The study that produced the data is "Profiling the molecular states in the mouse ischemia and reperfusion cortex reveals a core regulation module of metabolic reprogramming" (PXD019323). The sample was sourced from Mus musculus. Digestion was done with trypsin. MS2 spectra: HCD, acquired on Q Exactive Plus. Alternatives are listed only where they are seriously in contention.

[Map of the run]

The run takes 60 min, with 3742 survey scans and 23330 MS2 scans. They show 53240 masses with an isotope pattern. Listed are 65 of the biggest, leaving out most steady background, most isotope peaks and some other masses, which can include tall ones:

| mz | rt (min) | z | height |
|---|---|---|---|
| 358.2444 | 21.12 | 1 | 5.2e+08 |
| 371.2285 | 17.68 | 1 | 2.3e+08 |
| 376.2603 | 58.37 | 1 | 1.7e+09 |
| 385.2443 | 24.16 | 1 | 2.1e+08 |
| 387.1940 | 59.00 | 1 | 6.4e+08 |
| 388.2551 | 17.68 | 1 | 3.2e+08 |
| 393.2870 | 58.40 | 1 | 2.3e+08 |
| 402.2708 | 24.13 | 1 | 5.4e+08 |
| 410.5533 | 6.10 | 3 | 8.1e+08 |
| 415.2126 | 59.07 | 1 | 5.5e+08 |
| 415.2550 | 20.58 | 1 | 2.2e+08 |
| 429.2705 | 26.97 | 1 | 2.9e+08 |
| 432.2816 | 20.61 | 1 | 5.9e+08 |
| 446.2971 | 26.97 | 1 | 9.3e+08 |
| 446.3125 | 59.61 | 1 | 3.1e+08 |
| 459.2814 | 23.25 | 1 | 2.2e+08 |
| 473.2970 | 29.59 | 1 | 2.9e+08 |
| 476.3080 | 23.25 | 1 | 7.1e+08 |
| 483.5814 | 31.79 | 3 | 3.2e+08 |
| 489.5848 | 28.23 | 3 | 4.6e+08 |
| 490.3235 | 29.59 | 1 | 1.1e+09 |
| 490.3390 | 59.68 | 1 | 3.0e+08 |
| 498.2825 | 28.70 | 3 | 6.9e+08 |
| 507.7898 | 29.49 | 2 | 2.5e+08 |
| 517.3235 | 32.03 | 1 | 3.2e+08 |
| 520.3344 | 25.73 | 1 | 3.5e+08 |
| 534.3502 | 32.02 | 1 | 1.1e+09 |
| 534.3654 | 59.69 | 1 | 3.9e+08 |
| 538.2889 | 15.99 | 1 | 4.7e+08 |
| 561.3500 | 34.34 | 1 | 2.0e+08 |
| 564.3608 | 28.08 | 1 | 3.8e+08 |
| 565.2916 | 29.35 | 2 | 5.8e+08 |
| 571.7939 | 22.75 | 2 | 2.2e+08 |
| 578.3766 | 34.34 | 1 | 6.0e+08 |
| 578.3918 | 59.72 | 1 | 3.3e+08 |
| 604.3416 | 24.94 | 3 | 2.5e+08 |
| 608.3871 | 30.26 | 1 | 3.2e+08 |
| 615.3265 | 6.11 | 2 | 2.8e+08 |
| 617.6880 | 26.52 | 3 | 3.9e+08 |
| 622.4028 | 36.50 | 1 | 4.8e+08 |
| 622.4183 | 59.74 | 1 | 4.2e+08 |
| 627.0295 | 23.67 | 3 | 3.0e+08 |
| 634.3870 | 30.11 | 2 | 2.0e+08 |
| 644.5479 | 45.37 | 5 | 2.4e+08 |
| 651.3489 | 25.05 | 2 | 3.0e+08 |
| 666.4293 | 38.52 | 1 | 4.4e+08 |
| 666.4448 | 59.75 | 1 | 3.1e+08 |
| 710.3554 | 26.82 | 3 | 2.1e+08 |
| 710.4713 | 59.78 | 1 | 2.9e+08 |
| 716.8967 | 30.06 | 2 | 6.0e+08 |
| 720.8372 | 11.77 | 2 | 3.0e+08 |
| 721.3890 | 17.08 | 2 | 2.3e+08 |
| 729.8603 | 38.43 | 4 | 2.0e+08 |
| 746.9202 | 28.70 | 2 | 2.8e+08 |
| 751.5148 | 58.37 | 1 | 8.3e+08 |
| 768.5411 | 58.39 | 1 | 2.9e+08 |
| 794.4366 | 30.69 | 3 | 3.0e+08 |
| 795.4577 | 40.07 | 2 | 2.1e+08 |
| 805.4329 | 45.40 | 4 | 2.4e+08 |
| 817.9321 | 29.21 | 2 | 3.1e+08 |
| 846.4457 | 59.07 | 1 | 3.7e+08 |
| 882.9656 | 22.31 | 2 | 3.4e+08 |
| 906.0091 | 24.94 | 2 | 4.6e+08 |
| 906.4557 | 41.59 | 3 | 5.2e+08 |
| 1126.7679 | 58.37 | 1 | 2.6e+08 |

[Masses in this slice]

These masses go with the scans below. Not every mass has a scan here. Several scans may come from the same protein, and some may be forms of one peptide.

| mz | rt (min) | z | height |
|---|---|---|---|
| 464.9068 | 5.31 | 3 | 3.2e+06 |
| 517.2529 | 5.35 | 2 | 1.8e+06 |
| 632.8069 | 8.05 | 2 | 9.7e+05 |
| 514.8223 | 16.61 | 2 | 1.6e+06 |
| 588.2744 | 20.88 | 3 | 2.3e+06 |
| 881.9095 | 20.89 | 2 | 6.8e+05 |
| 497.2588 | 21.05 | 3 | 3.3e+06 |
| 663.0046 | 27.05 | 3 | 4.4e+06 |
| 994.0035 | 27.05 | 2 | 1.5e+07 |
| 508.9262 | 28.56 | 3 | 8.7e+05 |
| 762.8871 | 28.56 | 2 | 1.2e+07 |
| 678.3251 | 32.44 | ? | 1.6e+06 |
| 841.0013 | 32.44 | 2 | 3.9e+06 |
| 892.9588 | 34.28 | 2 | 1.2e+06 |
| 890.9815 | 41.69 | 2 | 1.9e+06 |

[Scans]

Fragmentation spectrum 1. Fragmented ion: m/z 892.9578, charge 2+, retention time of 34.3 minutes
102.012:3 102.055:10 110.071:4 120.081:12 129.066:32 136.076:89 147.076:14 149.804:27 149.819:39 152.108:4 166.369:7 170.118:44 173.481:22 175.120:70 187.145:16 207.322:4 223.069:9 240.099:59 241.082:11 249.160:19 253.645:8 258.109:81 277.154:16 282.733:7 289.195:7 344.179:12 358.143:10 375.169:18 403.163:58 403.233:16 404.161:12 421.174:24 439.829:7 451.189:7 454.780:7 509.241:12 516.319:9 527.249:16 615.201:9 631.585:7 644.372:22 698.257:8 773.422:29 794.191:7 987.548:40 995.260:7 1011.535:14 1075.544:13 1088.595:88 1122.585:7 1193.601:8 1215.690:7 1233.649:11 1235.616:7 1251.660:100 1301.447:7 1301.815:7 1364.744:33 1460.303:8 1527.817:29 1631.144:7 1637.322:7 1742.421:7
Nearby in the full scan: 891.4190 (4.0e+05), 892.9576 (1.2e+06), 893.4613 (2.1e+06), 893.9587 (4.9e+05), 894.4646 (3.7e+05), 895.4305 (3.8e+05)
Interpreted peaks:
175.120: y1
403.233: y3
516.319: y4
644.372: y5
773.422: y6
987.548: y7
1088.595: y8
1251.660: y9
1364.744: y10
1527.817: y11
258.109: b2
421.174: b3
1233.649: y9-H2O
240.099: b2-H2O
241.082: b2-NH3
403.163: b3-H2O
102.055: a1
249.160: int YL-CO
277.154: int YL
136.076: immonium Y
Assignment: EQYLYTK(hib)EQLLDR, 90%
Protein: Mitochondrial inner membrane m-AAA protease component AFG3L2 (Afg3l2, Q8JZQ2)

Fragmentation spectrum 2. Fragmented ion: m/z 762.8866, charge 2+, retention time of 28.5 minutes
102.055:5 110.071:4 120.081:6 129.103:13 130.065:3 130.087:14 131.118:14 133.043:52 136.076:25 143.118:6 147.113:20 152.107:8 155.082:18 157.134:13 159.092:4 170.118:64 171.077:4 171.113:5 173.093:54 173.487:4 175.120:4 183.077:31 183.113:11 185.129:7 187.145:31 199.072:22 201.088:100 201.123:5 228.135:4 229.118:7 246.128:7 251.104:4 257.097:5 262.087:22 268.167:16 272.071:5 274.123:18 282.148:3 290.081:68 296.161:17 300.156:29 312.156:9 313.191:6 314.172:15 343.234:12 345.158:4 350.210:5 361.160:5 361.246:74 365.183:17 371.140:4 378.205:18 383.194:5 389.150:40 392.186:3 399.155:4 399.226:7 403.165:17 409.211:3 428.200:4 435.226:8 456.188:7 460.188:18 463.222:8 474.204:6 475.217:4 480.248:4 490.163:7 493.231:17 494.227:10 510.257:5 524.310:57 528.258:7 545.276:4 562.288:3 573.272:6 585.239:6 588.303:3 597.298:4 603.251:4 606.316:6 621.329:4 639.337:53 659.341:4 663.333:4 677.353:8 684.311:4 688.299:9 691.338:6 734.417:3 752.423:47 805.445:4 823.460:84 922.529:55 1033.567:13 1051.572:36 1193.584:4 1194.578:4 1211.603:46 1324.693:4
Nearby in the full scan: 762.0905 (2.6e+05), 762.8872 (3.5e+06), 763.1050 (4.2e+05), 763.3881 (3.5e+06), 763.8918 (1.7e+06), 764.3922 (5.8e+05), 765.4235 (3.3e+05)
Interpreted peaks:
147.113: y1
361.246: y2
524.310: y3
639.337: y4
752.423: y5
823.460: y6
922.529: y7
1051.572: y8
1211.603: y9
1324.693: y10
201.088: b2
314.172: b3
474.204: b4
603.251: b5
129.103: y1-H2O
130.087: y1-NH3
343.234: y2-H2O
621.329: y4-H2O
734.417: y5-H2O
805.445: y6-H2O
1033.567: y8-H2O
1193.584: y9-H2O
1194.578: y9-NH3
597.298: y9-H2O^2
183.077: b2-H2O
296.161: b3-H2O
585.239: b5-H2O
684.311: b6-H2O
102.055: a1
173.093: a2
143.118: int VA-CO
157.134: int AI-CO
171.113: int VA
185.129: int AI
201.123: int EV-CO
229.118: int EV
246.128: int IC(cam)-CO
262.087: int C(cam)E-CO
272.071: int C(cam)E-H2O
274.123: int IC(cam)
282.148: int EVA-H2O
290.081: int C(cam)E
300.156: int EVA
345.158: int AIC(cam)
350.210: int YK(hib)-CO
371.140: int C(cam)EV-H2O
378.205: int YK(hib)
389.150: int C(cam)EV
392.186: int LDY
399.226: int VALD
403.165: int IC(cam)E
460.188: int C(cam)EVA
463.222: int ALDY
493.231: int DYK(hib)
606.316: int LDYK(hib)
133.043: immonium C(cam)
136.076: immonium Y
Assignment: EAIC(cam)EVALDYK(hib)K, 90%
Protein: Spectrin beta chain, non-erythrocytic 1 (Sptbn1, Q62261)

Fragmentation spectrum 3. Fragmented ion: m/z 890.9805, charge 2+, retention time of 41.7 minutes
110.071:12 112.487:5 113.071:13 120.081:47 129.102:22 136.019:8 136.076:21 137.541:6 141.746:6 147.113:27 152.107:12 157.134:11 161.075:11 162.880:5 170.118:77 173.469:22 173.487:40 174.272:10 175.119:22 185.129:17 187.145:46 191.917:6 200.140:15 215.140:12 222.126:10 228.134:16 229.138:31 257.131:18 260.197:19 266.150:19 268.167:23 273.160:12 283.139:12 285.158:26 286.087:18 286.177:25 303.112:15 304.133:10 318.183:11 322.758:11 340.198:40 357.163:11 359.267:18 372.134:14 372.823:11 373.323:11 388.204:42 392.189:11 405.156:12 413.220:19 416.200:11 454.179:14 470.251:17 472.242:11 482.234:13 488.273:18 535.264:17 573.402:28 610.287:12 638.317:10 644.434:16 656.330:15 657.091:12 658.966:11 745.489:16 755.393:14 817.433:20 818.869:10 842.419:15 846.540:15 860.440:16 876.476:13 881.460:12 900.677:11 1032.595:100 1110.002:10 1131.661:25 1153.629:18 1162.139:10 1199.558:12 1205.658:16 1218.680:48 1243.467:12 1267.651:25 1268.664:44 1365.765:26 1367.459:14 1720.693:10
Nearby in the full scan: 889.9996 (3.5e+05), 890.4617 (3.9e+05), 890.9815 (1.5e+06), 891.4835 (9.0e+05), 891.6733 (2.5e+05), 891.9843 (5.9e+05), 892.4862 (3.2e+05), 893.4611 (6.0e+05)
Interpreted peaks:
147.113: y1
260.197: y2
359.267: y3
573.402: y4
644.434: y5
745.489: y6
846.540: y7
1032.595: y9
1131.661: y10
1218.680: y11
1365.765: y12
303.112: b4
416.200: b5
129.102: y1-H2O
161.075: a2
388.204: a5
228.134: int GGL
318.183: int GLF
488.273: int TTAK(hib)
120.081: immonium F
Assignment: GMGGLFSVGETTAK(hib)VLK, 90%
Protein: Mitochondrial inner membrane m-AAA protease component AFG3L2 (Afg3l2, Q8JZQ2)

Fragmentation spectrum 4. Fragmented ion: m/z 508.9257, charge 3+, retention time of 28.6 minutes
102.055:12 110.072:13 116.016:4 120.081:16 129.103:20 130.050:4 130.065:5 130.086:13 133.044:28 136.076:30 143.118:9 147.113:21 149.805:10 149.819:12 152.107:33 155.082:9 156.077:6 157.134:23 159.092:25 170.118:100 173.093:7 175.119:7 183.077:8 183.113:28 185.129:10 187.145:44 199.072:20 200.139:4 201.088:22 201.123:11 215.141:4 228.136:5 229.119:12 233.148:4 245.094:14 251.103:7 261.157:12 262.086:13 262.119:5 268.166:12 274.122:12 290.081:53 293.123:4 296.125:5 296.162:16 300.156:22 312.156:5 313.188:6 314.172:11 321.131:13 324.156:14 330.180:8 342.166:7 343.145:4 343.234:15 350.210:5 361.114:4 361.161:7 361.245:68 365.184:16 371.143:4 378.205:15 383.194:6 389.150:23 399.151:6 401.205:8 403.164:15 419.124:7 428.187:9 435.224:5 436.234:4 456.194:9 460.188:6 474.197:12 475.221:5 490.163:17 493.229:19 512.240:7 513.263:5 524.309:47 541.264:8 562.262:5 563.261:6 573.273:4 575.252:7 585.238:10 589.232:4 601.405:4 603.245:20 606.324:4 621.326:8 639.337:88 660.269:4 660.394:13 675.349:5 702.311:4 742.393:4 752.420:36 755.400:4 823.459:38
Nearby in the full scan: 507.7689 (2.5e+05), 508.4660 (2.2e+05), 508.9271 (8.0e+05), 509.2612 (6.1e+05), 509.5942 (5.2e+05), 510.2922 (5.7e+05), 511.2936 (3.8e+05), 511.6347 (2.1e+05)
The same neutral mass as scan 2, at another charge and at about the same time. The peaks in common include scan 2's b3, b5, y1, y2, y3, y4, y5 and y6.
Interpreted peaks:
147.113: y1
361.245: y2
524.309: y3
639.337: y4
752.420: y5
823.459: y6
201.088: b2
314.172: b3
603.245: b5
702.311: b6
129.103: y1-H2O
130.086: y1-NH3
343.234: y2-H2O
621.326: y4-H2O
183.077: b2-H2O
296.162: b3-H2O
456.194: b4-H2O
585.238: b5-H2O
102.055: a1
173.093: a2
575.252: a5
300.156: int EVA
389.150: int C(cam)EV
403.164: int IC(cam)E
460.188: int C(cam)EVA
493.229: int DYK(hib)
133.044: immonium C(cam)
136.076: immonium Y
Assignment: EAIC(cam)EVALDYK(hib)K, 90%
Protein: Spectrin beta chain, non-erythrocytic 1 (Sptbn1, Q62261)

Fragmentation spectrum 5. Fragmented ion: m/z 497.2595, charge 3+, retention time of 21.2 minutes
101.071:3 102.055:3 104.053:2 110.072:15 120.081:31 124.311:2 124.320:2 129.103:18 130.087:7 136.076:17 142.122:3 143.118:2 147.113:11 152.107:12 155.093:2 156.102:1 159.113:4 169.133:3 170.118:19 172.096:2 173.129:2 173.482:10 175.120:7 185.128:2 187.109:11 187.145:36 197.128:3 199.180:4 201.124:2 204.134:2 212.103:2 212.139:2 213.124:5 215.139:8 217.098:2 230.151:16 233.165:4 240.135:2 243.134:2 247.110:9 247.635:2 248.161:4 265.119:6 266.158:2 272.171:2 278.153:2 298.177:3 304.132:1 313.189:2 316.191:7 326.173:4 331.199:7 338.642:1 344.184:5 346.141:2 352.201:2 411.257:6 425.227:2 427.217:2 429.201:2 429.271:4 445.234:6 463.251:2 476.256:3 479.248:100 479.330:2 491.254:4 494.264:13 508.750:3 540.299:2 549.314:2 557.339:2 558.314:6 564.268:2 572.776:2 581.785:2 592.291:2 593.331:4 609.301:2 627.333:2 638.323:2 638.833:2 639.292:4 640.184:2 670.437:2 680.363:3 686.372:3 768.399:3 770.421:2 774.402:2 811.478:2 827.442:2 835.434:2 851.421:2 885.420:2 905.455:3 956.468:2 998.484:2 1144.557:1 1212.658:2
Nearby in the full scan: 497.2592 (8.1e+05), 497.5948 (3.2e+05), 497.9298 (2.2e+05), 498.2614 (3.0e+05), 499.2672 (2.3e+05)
Interpreted peaks:
147.113: y1
278.153: y2
425.227: y3
768.399: y5
905.455: y6
581.785: y8^2
638.323: y9^2
215.139: b2
129.103: y1-H2O
130.087: y1-NH3
508.750: y7-NH3^2
1144.557: y8-H2O
572.776: y8-H2O^2
197.128: b2-H2O
187.145: a2
491.254: precursor-H2O^3
609.301: int EQHK(hib)
101.071: immonium Q
102.055: immonium E
104.053: immonium M
110.072: immonium H
120.081: immonium F
Assignment: TLIEQHK(hib)EFMK, 40%
Protein: Dystonin (Dst, Q91ZU6), if the peptide is right

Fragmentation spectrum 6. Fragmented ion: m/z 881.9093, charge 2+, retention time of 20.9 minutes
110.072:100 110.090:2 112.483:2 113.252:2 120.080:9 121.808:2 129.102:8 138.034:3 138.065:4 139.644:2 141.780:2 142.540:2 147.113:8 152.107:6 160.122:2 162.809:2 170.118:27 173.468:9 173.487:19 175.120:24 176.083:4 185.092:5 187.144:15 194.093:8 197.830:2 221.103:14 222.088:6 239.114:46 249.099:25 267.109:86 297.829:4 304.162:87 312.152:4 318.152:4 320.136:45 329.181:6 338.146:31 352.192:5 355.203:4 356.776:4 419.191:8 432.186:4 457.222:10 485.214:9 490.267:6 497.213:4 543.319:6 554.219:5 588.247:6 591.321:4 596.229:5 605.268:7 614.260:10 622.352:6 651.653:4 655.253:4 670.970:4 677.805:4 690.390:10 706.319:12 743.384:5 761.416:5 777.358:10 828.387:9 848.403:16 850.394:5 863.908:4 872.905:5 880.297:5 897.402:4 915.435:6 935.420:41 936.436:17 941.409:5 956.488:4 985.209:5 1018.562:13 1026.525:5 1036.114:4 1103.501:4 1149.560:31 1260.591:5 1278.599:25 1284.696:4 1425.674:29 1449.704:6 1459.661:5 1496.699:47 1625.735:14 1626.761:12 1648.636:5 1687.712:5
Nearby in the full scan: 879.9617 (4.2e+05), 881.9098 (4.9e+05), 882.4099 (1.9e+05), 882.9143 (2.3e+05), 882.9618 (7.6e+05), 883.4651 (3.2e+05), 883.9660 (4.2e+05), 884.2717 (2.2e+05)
Interpreted peaks:
175.120: y1
304.162: y2
419.191: y3
605.268: y4
706.319: y5
777.358: y6
848.403: y7
935.420: y8
1149.560: y9
1278.599: y10
1425.674: y11
1496.699: y12
1625.735: y13
267.109: b2
338.146: b3
485.214: b4
614.260: b5
828.387: b6
915.435: b7
1459.661: b12
588.247: y4-NH3
1260.591: y10-H2O
249.099: b2-H2O
320.136: b3-H2O
897.402: b7-H2O
239.114: a2
457.222: a4
872.905: precursor-H2O^2
110.072: immonium H
120.080: immonium F
Assignment: HEAFEK(hib)SAATWDER, 90%
Protein: Spectrin beta chain, non-erythrocytic 1 (Sptbn1, Q62261)

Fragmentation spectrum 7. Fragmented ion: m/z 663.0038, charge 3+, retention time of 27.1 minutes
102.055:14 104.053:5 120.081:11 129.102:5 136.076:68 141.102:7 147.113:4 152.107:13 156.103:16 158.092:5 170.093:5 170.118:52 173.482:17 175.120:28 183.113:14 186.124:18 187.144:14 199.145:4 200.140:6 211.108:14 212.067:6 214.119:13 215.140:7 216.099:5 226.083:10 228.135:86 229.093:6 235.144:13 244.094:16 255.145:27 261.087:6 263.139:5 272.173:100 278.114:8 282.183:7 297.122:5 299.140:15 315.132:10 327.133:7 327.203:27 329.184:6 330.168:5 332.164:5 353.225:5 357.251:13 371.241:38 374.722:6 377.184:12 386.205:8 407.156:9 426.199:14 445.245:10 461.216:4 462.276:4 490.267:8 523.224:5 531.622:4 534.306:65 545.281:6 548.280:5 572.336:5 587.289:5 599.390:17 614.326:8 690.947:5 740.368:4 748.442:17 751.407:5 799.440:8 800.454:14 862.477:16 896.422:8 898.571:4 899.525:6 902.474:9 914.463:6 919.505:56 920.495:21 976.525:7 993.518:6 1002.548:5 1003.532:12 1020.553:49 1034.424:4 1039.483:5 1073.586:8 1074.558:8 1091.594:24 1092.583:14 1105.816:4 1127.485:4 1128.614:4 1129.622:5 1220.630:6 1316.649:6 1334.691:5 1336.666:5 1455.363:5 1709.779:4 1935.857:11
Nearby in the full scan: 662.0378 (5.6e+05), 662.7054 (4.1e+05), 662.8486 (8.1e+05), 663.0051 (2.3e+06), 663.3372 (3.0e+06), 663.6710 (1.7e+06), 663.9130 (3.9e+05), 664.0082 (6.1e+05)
Interpreted peaks:
175.120: y1
272.173: y2
371.241: y3
186.124: y3^2
534.306: y4
748.442: y5
374.722: y5^2
862.477: y6
919.505: y7
1020.553: y8
1091.594: y9
1220.630: y10
1334.691: y11
228.135: b2
327.203: b3
490.267: b4
896.422: b7
158.092: y1-NH3
255.145: y2-NH3
902.474: y7-NH3
1002.548: y8-H2O
1003.532: y8-NH3
1073.586: y9-H2O
1074.558: y9-NH3
1316.649: y11-H2O
740.368: y12-H2O^2
211.108: b2-NH3
200.140: a2
462.276: a4
214.119: int NV
216.099: int NE-CO
226.083: int NE-H2O
235.144: int VY-CO
244.094: int NE
263.139: int VY
278.114: int YN
297.122: int NEA-H2O
299.140: int YY-CO
315.132: int NEA
327.133: int YY
329.184: int NK(hib)
377.184: int NVY
386.205: int GNK(hib)
407.156: int YNE
102.055: immonium E
136.076: immonium Y
Assignment: INVYYNEATGNK(hib)YVPR, 90%
Protein: Tubulin beta-2B chain (Tubb2b, Q9CWF2)

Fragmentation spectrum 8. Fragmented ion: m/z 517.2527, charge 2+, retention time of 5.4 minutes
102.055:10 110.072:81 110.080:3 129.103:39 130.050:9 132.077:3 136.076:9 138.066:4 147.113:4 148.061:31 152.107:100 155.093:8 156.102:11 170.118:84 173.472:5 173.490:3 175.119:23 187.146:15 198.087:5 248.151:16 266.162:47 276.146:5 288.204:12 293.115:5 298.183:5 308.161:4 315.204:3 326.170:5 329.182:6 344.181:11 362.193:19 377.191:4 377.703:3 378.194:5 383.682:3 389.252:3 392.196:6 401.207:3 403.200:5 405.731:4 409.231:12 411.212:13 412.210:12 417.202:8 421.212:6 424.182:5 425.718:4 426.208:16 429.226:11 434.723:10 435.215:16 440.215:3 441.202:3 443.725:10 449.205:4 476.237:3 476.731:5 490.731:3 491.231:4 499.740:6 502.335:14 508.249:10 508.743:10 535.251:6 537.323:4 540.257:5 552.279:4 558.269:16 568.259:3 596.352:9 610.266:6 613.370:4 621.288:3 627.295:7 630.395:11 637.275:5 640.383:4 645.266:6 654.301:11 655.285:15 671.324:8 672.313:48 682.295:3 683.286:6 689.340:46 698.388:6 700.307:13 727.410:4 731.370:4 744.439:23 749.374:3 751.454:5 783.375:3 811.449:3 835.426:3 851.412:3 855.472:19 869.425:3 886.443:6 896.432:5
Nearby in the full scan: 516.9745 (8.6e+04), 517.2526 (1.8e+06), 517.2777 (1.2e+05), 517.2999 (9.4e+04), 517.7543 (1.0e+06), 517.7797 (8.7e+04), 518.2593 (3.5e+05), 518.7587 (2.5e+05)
Interpreted peaks:
148.061: y1
362.193: y2
476.237: y3
896.432: y6
266.162: b2
429.226: b3
558.269: b4
672.313: b5
886.443: b6
443.725: b6^2
130.050: y1-H2O
344.181: y2-H2O
248.151: b2-H2O
411.212: b3-H2O
540.257: b4-H2O
654.301: b5-H2O
655.285: b5-NH3
869.425: b6-NH3
434.723: b6-H2O^2
435.215: b6-NH3^2
508.249: precursor-H2O^2
508.743: precursor-NH3^2
403.200: int KYE-H2O
421.212: int KYE
535.251: int KYEN
621.288: int YENK(hib)
102.055: immonium E
110.072: immonium H
136.076: immonium Y
Assignment: HKYENK(hib)E, 90%
Protein: Cytochrome b-c1 complex subunit 9 (Uqcr10, Q8R1I1)

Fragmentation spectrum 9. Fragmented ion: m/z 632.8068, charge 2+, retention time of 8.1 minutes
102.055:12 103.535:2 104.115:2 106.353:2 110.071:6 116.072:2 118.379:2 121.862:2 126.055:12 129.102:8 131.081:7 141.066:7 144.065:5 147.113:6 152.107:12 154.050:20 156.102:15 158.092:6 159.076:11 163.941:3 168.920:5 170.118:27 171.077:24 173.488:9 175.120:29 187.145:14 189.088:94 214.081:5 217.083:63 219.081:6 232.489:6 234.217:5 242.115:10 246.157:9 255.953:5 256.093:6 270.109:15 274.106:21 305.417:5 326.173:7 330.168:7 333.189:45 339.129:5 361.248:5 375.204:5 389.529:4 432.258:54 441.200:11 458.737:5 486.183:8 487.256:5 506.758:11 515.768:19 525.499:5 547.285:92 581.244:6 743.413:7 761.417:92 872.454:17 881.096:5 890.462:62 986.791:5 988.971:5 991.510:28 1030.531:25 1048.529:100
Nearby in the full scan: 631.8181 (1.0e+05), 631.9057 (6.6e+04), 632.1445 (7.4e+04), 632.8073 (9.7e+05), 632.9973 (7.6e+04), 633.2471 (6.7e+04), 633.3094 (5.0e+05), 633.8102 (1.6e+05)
Interpreted peaks:
175.120: y1
246.157: y2
333.189: y3
432.258: y4
547.285: y5
761.417: y6
890.462: y7
991.510: y8
1048.529: y9
217.083: b2
274.106: b3
158.092: y1-NH3
743.413: y6-H2O
872.454: y7-H2O
487.256: y8-H2O^2
515.768: y9-H2O^2
256.093: b3-H2O
486.183: b5-H2O
189.088: a2
131.081: int GT-CO
141.066: int GT-H2O
159.076: int GT
330.168: int K(hib)D
102.055: immonium E
Assignment: SEGTEK(hib)DVSAR, 90%
Protein: Dystonin (Dst, Q91ZU6)

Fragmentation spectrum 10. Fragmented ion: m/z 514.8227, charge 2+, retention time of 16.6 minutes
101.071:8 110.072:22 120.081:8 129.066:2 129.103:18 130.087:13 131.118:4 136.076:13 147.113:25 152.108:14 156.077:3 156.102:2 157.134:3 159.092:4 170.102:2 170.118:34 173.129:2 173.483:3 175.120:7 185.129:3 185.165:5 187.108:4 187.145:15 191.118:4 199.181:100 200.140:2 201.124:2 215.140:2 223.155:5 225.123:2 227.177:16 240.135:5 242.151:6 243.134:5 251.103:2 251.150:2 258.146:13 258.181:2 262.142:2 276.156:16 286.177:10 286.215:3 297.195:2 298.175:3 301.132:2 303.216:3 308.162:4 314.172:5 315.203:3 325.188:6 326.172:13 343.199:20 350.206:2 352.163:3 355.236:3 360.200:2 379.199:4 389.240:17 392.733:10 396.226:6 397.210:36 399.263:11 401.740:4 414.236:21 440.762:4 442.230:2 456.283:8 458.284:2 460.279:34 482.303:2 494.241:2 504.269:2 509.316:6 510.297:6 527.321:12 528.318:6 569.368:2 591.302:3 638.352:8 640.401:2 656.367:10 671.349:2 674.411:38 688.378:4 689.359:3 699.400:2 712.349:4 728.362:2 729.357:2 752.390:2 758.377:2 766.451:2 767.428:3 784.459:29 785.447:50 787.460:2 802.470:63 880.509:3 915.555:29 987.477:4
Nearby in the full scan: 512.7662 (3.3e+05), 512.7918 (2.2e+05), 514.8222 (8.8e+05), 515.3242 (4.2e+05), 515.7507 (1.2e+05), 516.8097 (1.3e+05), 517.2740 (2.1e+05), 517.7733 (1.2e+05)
Interpreted peaks:
147.113: y1
276.156: y2
389.240: y3
460.279: y4
674.411: y5
802.470: y6
401.740: y6^2
915.555: y7
458.284: y7^2
227.177: b2
355.236: b3
569.368: b4
640.401: b5
129.103: y1-H2O
130.087: y1-NH3
258.146: y2-H2O
784.459: y6-H2O
785.447: y6-NH3
392.733: y6-H2O^2
199.181: a2
157.134: int AL-CO
185.129: int AL
215.140: int LE-CO
225.123: int LE-H2O
242.151: int IQ
243.134: int LE
258.181: int K(hib)A-CO
286.177: int K(hib)A
314.172: int ALE
315.203: int QK(hib)-CO
343.199: int QK(hib)
399.263: int K(hib)AL
414.236: int QK(hib)A
456.283: int IQK(hib)
527.321: int IQK(hib)A
101.071: immonium Q
Assignment: IIQK(hib)ALEK, 85% or LLQK(hib)ALEK, 5%
Protein: Calpain-2 catalytic subunit (Capn2, O08529) (or a close relative)

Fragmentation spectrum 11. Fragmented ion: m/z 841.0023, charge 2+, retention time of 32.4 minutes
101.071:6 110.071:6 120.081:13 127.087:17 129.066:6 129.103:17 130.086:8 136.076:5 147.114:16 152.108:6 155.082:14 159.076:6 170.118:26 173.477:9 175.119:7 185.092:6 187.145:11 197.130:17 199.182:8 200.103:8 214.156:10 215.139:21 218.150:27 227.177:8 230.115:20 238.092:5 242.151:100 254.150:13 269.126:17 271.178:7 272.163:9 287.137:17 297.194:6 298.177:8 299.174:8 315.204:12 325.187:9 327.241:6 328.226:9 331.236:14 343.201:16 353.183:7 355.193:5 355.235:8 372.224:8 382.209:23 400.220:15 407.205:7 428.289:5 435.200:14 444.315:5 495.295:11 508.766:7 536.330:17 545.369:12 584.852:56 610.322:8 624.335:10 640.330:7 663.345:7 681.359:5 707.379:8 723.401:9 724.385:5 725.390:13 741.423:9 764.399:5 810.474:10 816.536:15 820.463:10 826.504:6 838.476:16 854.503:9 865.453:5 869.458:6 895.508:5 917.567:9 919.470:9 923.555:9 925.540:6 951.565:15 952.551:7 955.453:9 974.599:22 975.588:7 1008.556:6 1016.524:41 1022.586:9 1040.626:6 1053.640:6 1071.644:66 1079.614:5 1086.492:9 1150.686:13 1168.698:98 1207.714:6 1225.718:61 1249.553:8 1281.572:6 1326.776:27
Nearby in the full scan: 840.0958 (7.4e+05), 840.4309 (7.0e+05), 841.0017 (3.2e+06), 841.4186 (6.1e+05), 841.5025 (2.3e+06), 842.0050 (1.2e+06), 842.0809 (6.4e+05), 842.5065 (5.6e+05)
Interpreted peaks:
147.114: y1
218.150: y2
331.236: y3
444.315: y4
545.369: y5
917.567: y8
974.599: y9
1071.644: y10
536.330: y10^2
1168.698: y11
584.852: y11^2
1225.718: y12
1326.776: y13
129.066: b2
242.151: b3
355.235: b4
129.103: y1-H2O
130.086: y1-NH3
1053.640: y10-H2O
1150.686: y11-H2O
1207.714: y12-H2O
495.295: b6-H2O
101.071: a2
214.156: a3
327.241: a4
127.087: int GP-CO
155.082: int GP
159.076: int TG
187.145: int LT-CO
197.130: int LT-H2O
199.182: int IL-CO
215.139: int LT
227.177: int IL
272.163: int GK(hib)
328.226: int ILT
353.183: int TGPP
624.335: int PPGTGK(hib)
Assignment: GAILTGPPGTGK(hib)TLLAK, 90%
Protein: Mitochondrial inner membrane m-AAA protease component AFG3L2 (Afg3l2, Q8JZQ2)

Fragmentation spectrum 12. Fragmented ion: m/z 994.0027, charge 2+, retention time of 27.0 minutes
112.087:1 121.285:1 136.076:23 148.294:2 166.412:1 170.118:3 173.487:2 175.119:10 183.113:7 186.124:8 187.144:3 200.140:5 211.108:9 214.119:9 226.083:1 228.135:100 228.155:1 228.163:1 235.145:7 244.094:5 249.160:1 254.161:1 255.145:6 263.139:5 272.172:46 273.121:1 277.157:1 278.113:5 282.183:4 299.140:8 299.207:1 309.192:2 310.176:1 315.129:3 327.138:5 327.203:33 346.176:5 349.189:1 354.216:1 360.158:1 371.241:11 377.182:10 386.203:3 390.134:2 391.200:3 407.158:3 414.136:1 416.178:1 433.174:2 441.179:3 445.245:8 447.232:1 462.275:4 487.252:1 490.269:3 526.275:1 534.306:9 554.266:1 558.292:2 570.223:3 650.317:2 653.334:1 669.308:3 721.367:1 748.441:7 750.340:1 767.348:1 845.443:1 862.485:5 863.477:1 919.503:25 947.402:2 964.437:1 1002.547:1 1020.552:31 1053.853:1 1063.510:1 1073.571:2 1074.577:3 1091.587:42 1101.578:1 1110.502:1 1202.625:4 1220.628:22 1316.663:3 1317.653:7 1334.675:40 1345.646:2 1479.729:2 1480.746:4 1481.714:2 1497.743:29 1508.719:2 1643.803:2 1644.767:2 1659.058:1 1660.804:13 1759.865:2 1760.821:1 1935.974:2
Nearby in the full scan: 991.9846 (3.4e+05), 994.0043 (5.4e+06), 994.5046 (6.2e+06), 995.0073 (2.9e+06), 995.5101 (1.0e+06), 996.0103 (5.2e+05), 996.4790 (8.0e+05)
Same neutral mass as scan 7, at another charge and at about the same time. Recurring here: scan 7's y4, y5, y6, y7, y8, y9, y10 and y11.
Interpreted peaks:
175.119: y1
272.172: y2
371.241: y3
534.306: y4
748.441: y5
862.485: y6
919.503: y7
1020.552: y8
1091.587: y9
1220.628: y10
1334.675: y11
1497.743: y12
1660.804: y13
1759.865: y14
228.135: b2
327.203: b3
490.269: b4
653.334: b5
254.161: y2-H2O
255.145: y2-NH3
354.216: y3-NH3
1002.547: y8-H2O
1073.571: y9-H2O
1202.625: y10-H2O
1316.663: y11-H2O
1317.653: y11-NH3
1479.729: y12-H2O
211.108: b2-NH3
309.192: b3-H2O
310.176: b3-NH3
750.340: b6-NH3
200.140: a2
299.207: a3
462.275: a4
186.124: int NV-CO
214.119: int NV
226.083: int NE-H2O
235.145: int VY-CO
244.094: int NE
263.139: int VY
273.121: int TGN
278.113: int YN
299.140: int YY-CO
315.129: int NEA
327.138: int YY
377.182: int NVY
386.203: int GNK(hib)
407.158: int YNE
416.178: int NEAT
441.179: int YYN
487.252: int TGNK(hib)
570.223: int YYNE
112.087: immonium R-NH3
136.076: immonium Y
1074.577: y9-H2O isotope
Assignment: INVYYNEATGNK(hib)YVPR, 90%
Protein: Tubulin beta-2B chain (Tubb2b, Q9CWF2)

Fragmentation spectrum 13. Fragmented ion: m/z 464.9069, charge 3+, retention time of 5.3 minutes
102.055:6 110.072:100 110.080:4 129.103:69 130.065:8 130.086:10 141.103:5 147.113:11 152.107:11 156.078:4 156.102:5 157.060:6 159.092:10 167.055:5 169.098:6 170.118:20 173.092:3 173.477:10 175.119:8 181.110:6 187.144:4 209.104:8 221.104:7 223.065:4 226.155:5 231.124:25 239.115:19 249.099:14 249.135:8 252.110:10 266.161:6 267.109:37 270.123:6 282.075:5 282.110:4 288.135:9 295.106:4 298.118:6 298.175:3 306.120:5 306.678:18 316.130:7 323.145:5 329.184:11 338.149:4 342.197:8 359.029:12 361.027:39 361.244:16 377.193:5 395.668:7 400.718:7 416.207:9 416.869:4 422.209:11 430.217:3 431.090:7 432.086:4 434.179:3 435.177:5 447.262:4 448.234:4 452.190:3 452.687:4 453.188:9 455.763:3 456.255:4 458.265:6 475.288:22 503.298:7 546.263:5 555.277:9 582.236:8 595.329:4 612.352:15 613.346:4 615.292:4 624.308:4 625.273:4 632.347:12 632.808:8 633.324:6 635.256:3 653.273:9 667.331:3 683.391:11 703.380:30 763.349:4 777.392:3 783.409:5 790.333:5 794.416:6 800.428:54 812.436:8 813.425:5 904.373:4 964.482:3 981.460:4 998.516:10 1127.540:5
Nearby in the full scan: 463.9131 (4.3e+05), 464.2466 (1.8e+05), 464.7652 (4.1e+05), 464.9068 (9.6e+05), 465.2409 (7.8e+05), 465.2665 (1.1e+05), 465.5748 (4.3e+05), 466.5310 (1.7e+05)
Interpreted peaks:
147.113: y1
361.244: y2
475.288: y3
612.352: y4
306.678: y4^2
683.391: y5
342.197: y5^2
812.436: y6
998.516: y7
1127.540: y8
632.808: y9^2
422.209: y9^3
266.161: b2
129.103: y1-H2O
130.086: y1-NH3
458.265: y3-NH3
595.329: y4-NH3
794.416: y6-H2O
981.460: y7-NH3
555.277: y8-H2O^2
249.135: b2-NH3
377.193: b3-H2O
763.349: b6-H2O
615.292: b9-NH3^2
323.145: int AHN
338.149: int EAH
435.177: int HEW-H2O
452.190: int EAHN
453.188: int HEW
582.236: int HEWE
102.055: immonium E
110.072: immonium H
159.092: immonium W
Assignment: KHEWEAHNK(hib)K, 90%
Protein: Spectrin beta chain, non-erythrocytic 1 (Sptbn1, Q62261)

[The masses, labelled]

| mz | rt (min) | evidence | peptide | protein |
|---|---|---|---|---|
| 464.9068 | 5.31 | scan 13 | KHEWEAHNK(hib)K | Sptbn1 |
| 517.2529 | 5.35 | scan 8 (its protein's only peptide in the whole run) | HKYENK(hib)E | Uqcr10 (rests on one peptide) |
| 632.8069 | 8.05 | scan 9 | SEGTEK(hib)DVSAR | Dst |
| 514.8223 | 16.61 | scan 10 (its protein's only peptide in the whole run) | IIQK(hib)ALEK | Capn2 (or a close relative) (rests on one peptide) |
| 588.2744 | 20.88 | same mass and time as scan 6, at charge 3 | HEAFEK(hib)SAATWDER | Sptbn1 |
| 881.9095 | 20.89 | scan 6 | HEAFEK(hib)SAATWDER | Sptbn1 |
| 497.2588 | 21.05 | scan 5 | TLIEQHK(hib)EFMK (only a guess) | Dst, if the peptide is right |
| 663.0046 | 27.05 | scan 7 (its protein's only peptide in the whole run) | INVYYNEATGNK(hib)YVPR | Tubb2b (rests on one peptide) |
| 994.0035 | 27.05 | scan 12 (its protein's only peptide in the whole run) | INVYYNEATGNK(hib)YVPR | Tubb2b (rests on one peptide) |
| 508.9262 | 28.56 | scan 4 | EAIC(cam)EVALDYK(hib)K | Sptbn1 |
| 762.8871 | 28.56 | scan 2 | EAIC(cam)EVALDYK(hib)K | Sptbn1 |
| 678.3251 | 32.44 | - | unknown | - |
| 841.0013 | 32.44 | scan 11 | GAILTGPPGTGK(hib)TLLAK | Afg3l2 |
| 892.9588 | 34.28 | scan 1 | EQYLYTK(hib)EQLLDR | Afg3l2 |
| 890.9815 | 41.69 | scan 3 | GMGGLFSVGETTAK(hib)VLK | Afg3l2 |

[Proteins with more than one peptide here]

- Scans 1, 3 and 11: 3 peptides of Mitochondrial inner membrane m-AAA protease component AFG3L2 (Afg3l2, Q8JZQ2). These scans cover residues 283-299, 342-358 and 611-623 of its 802 residues.
- Scans 2, 4, 6 and 13: 3 peptides of Spectrin beta chain, non-erythrocytic 1 (Sptbn1, Q62261). These scans cover residues 2059-2072, 2206-2215 and 2258-2269 of its 2363 residues.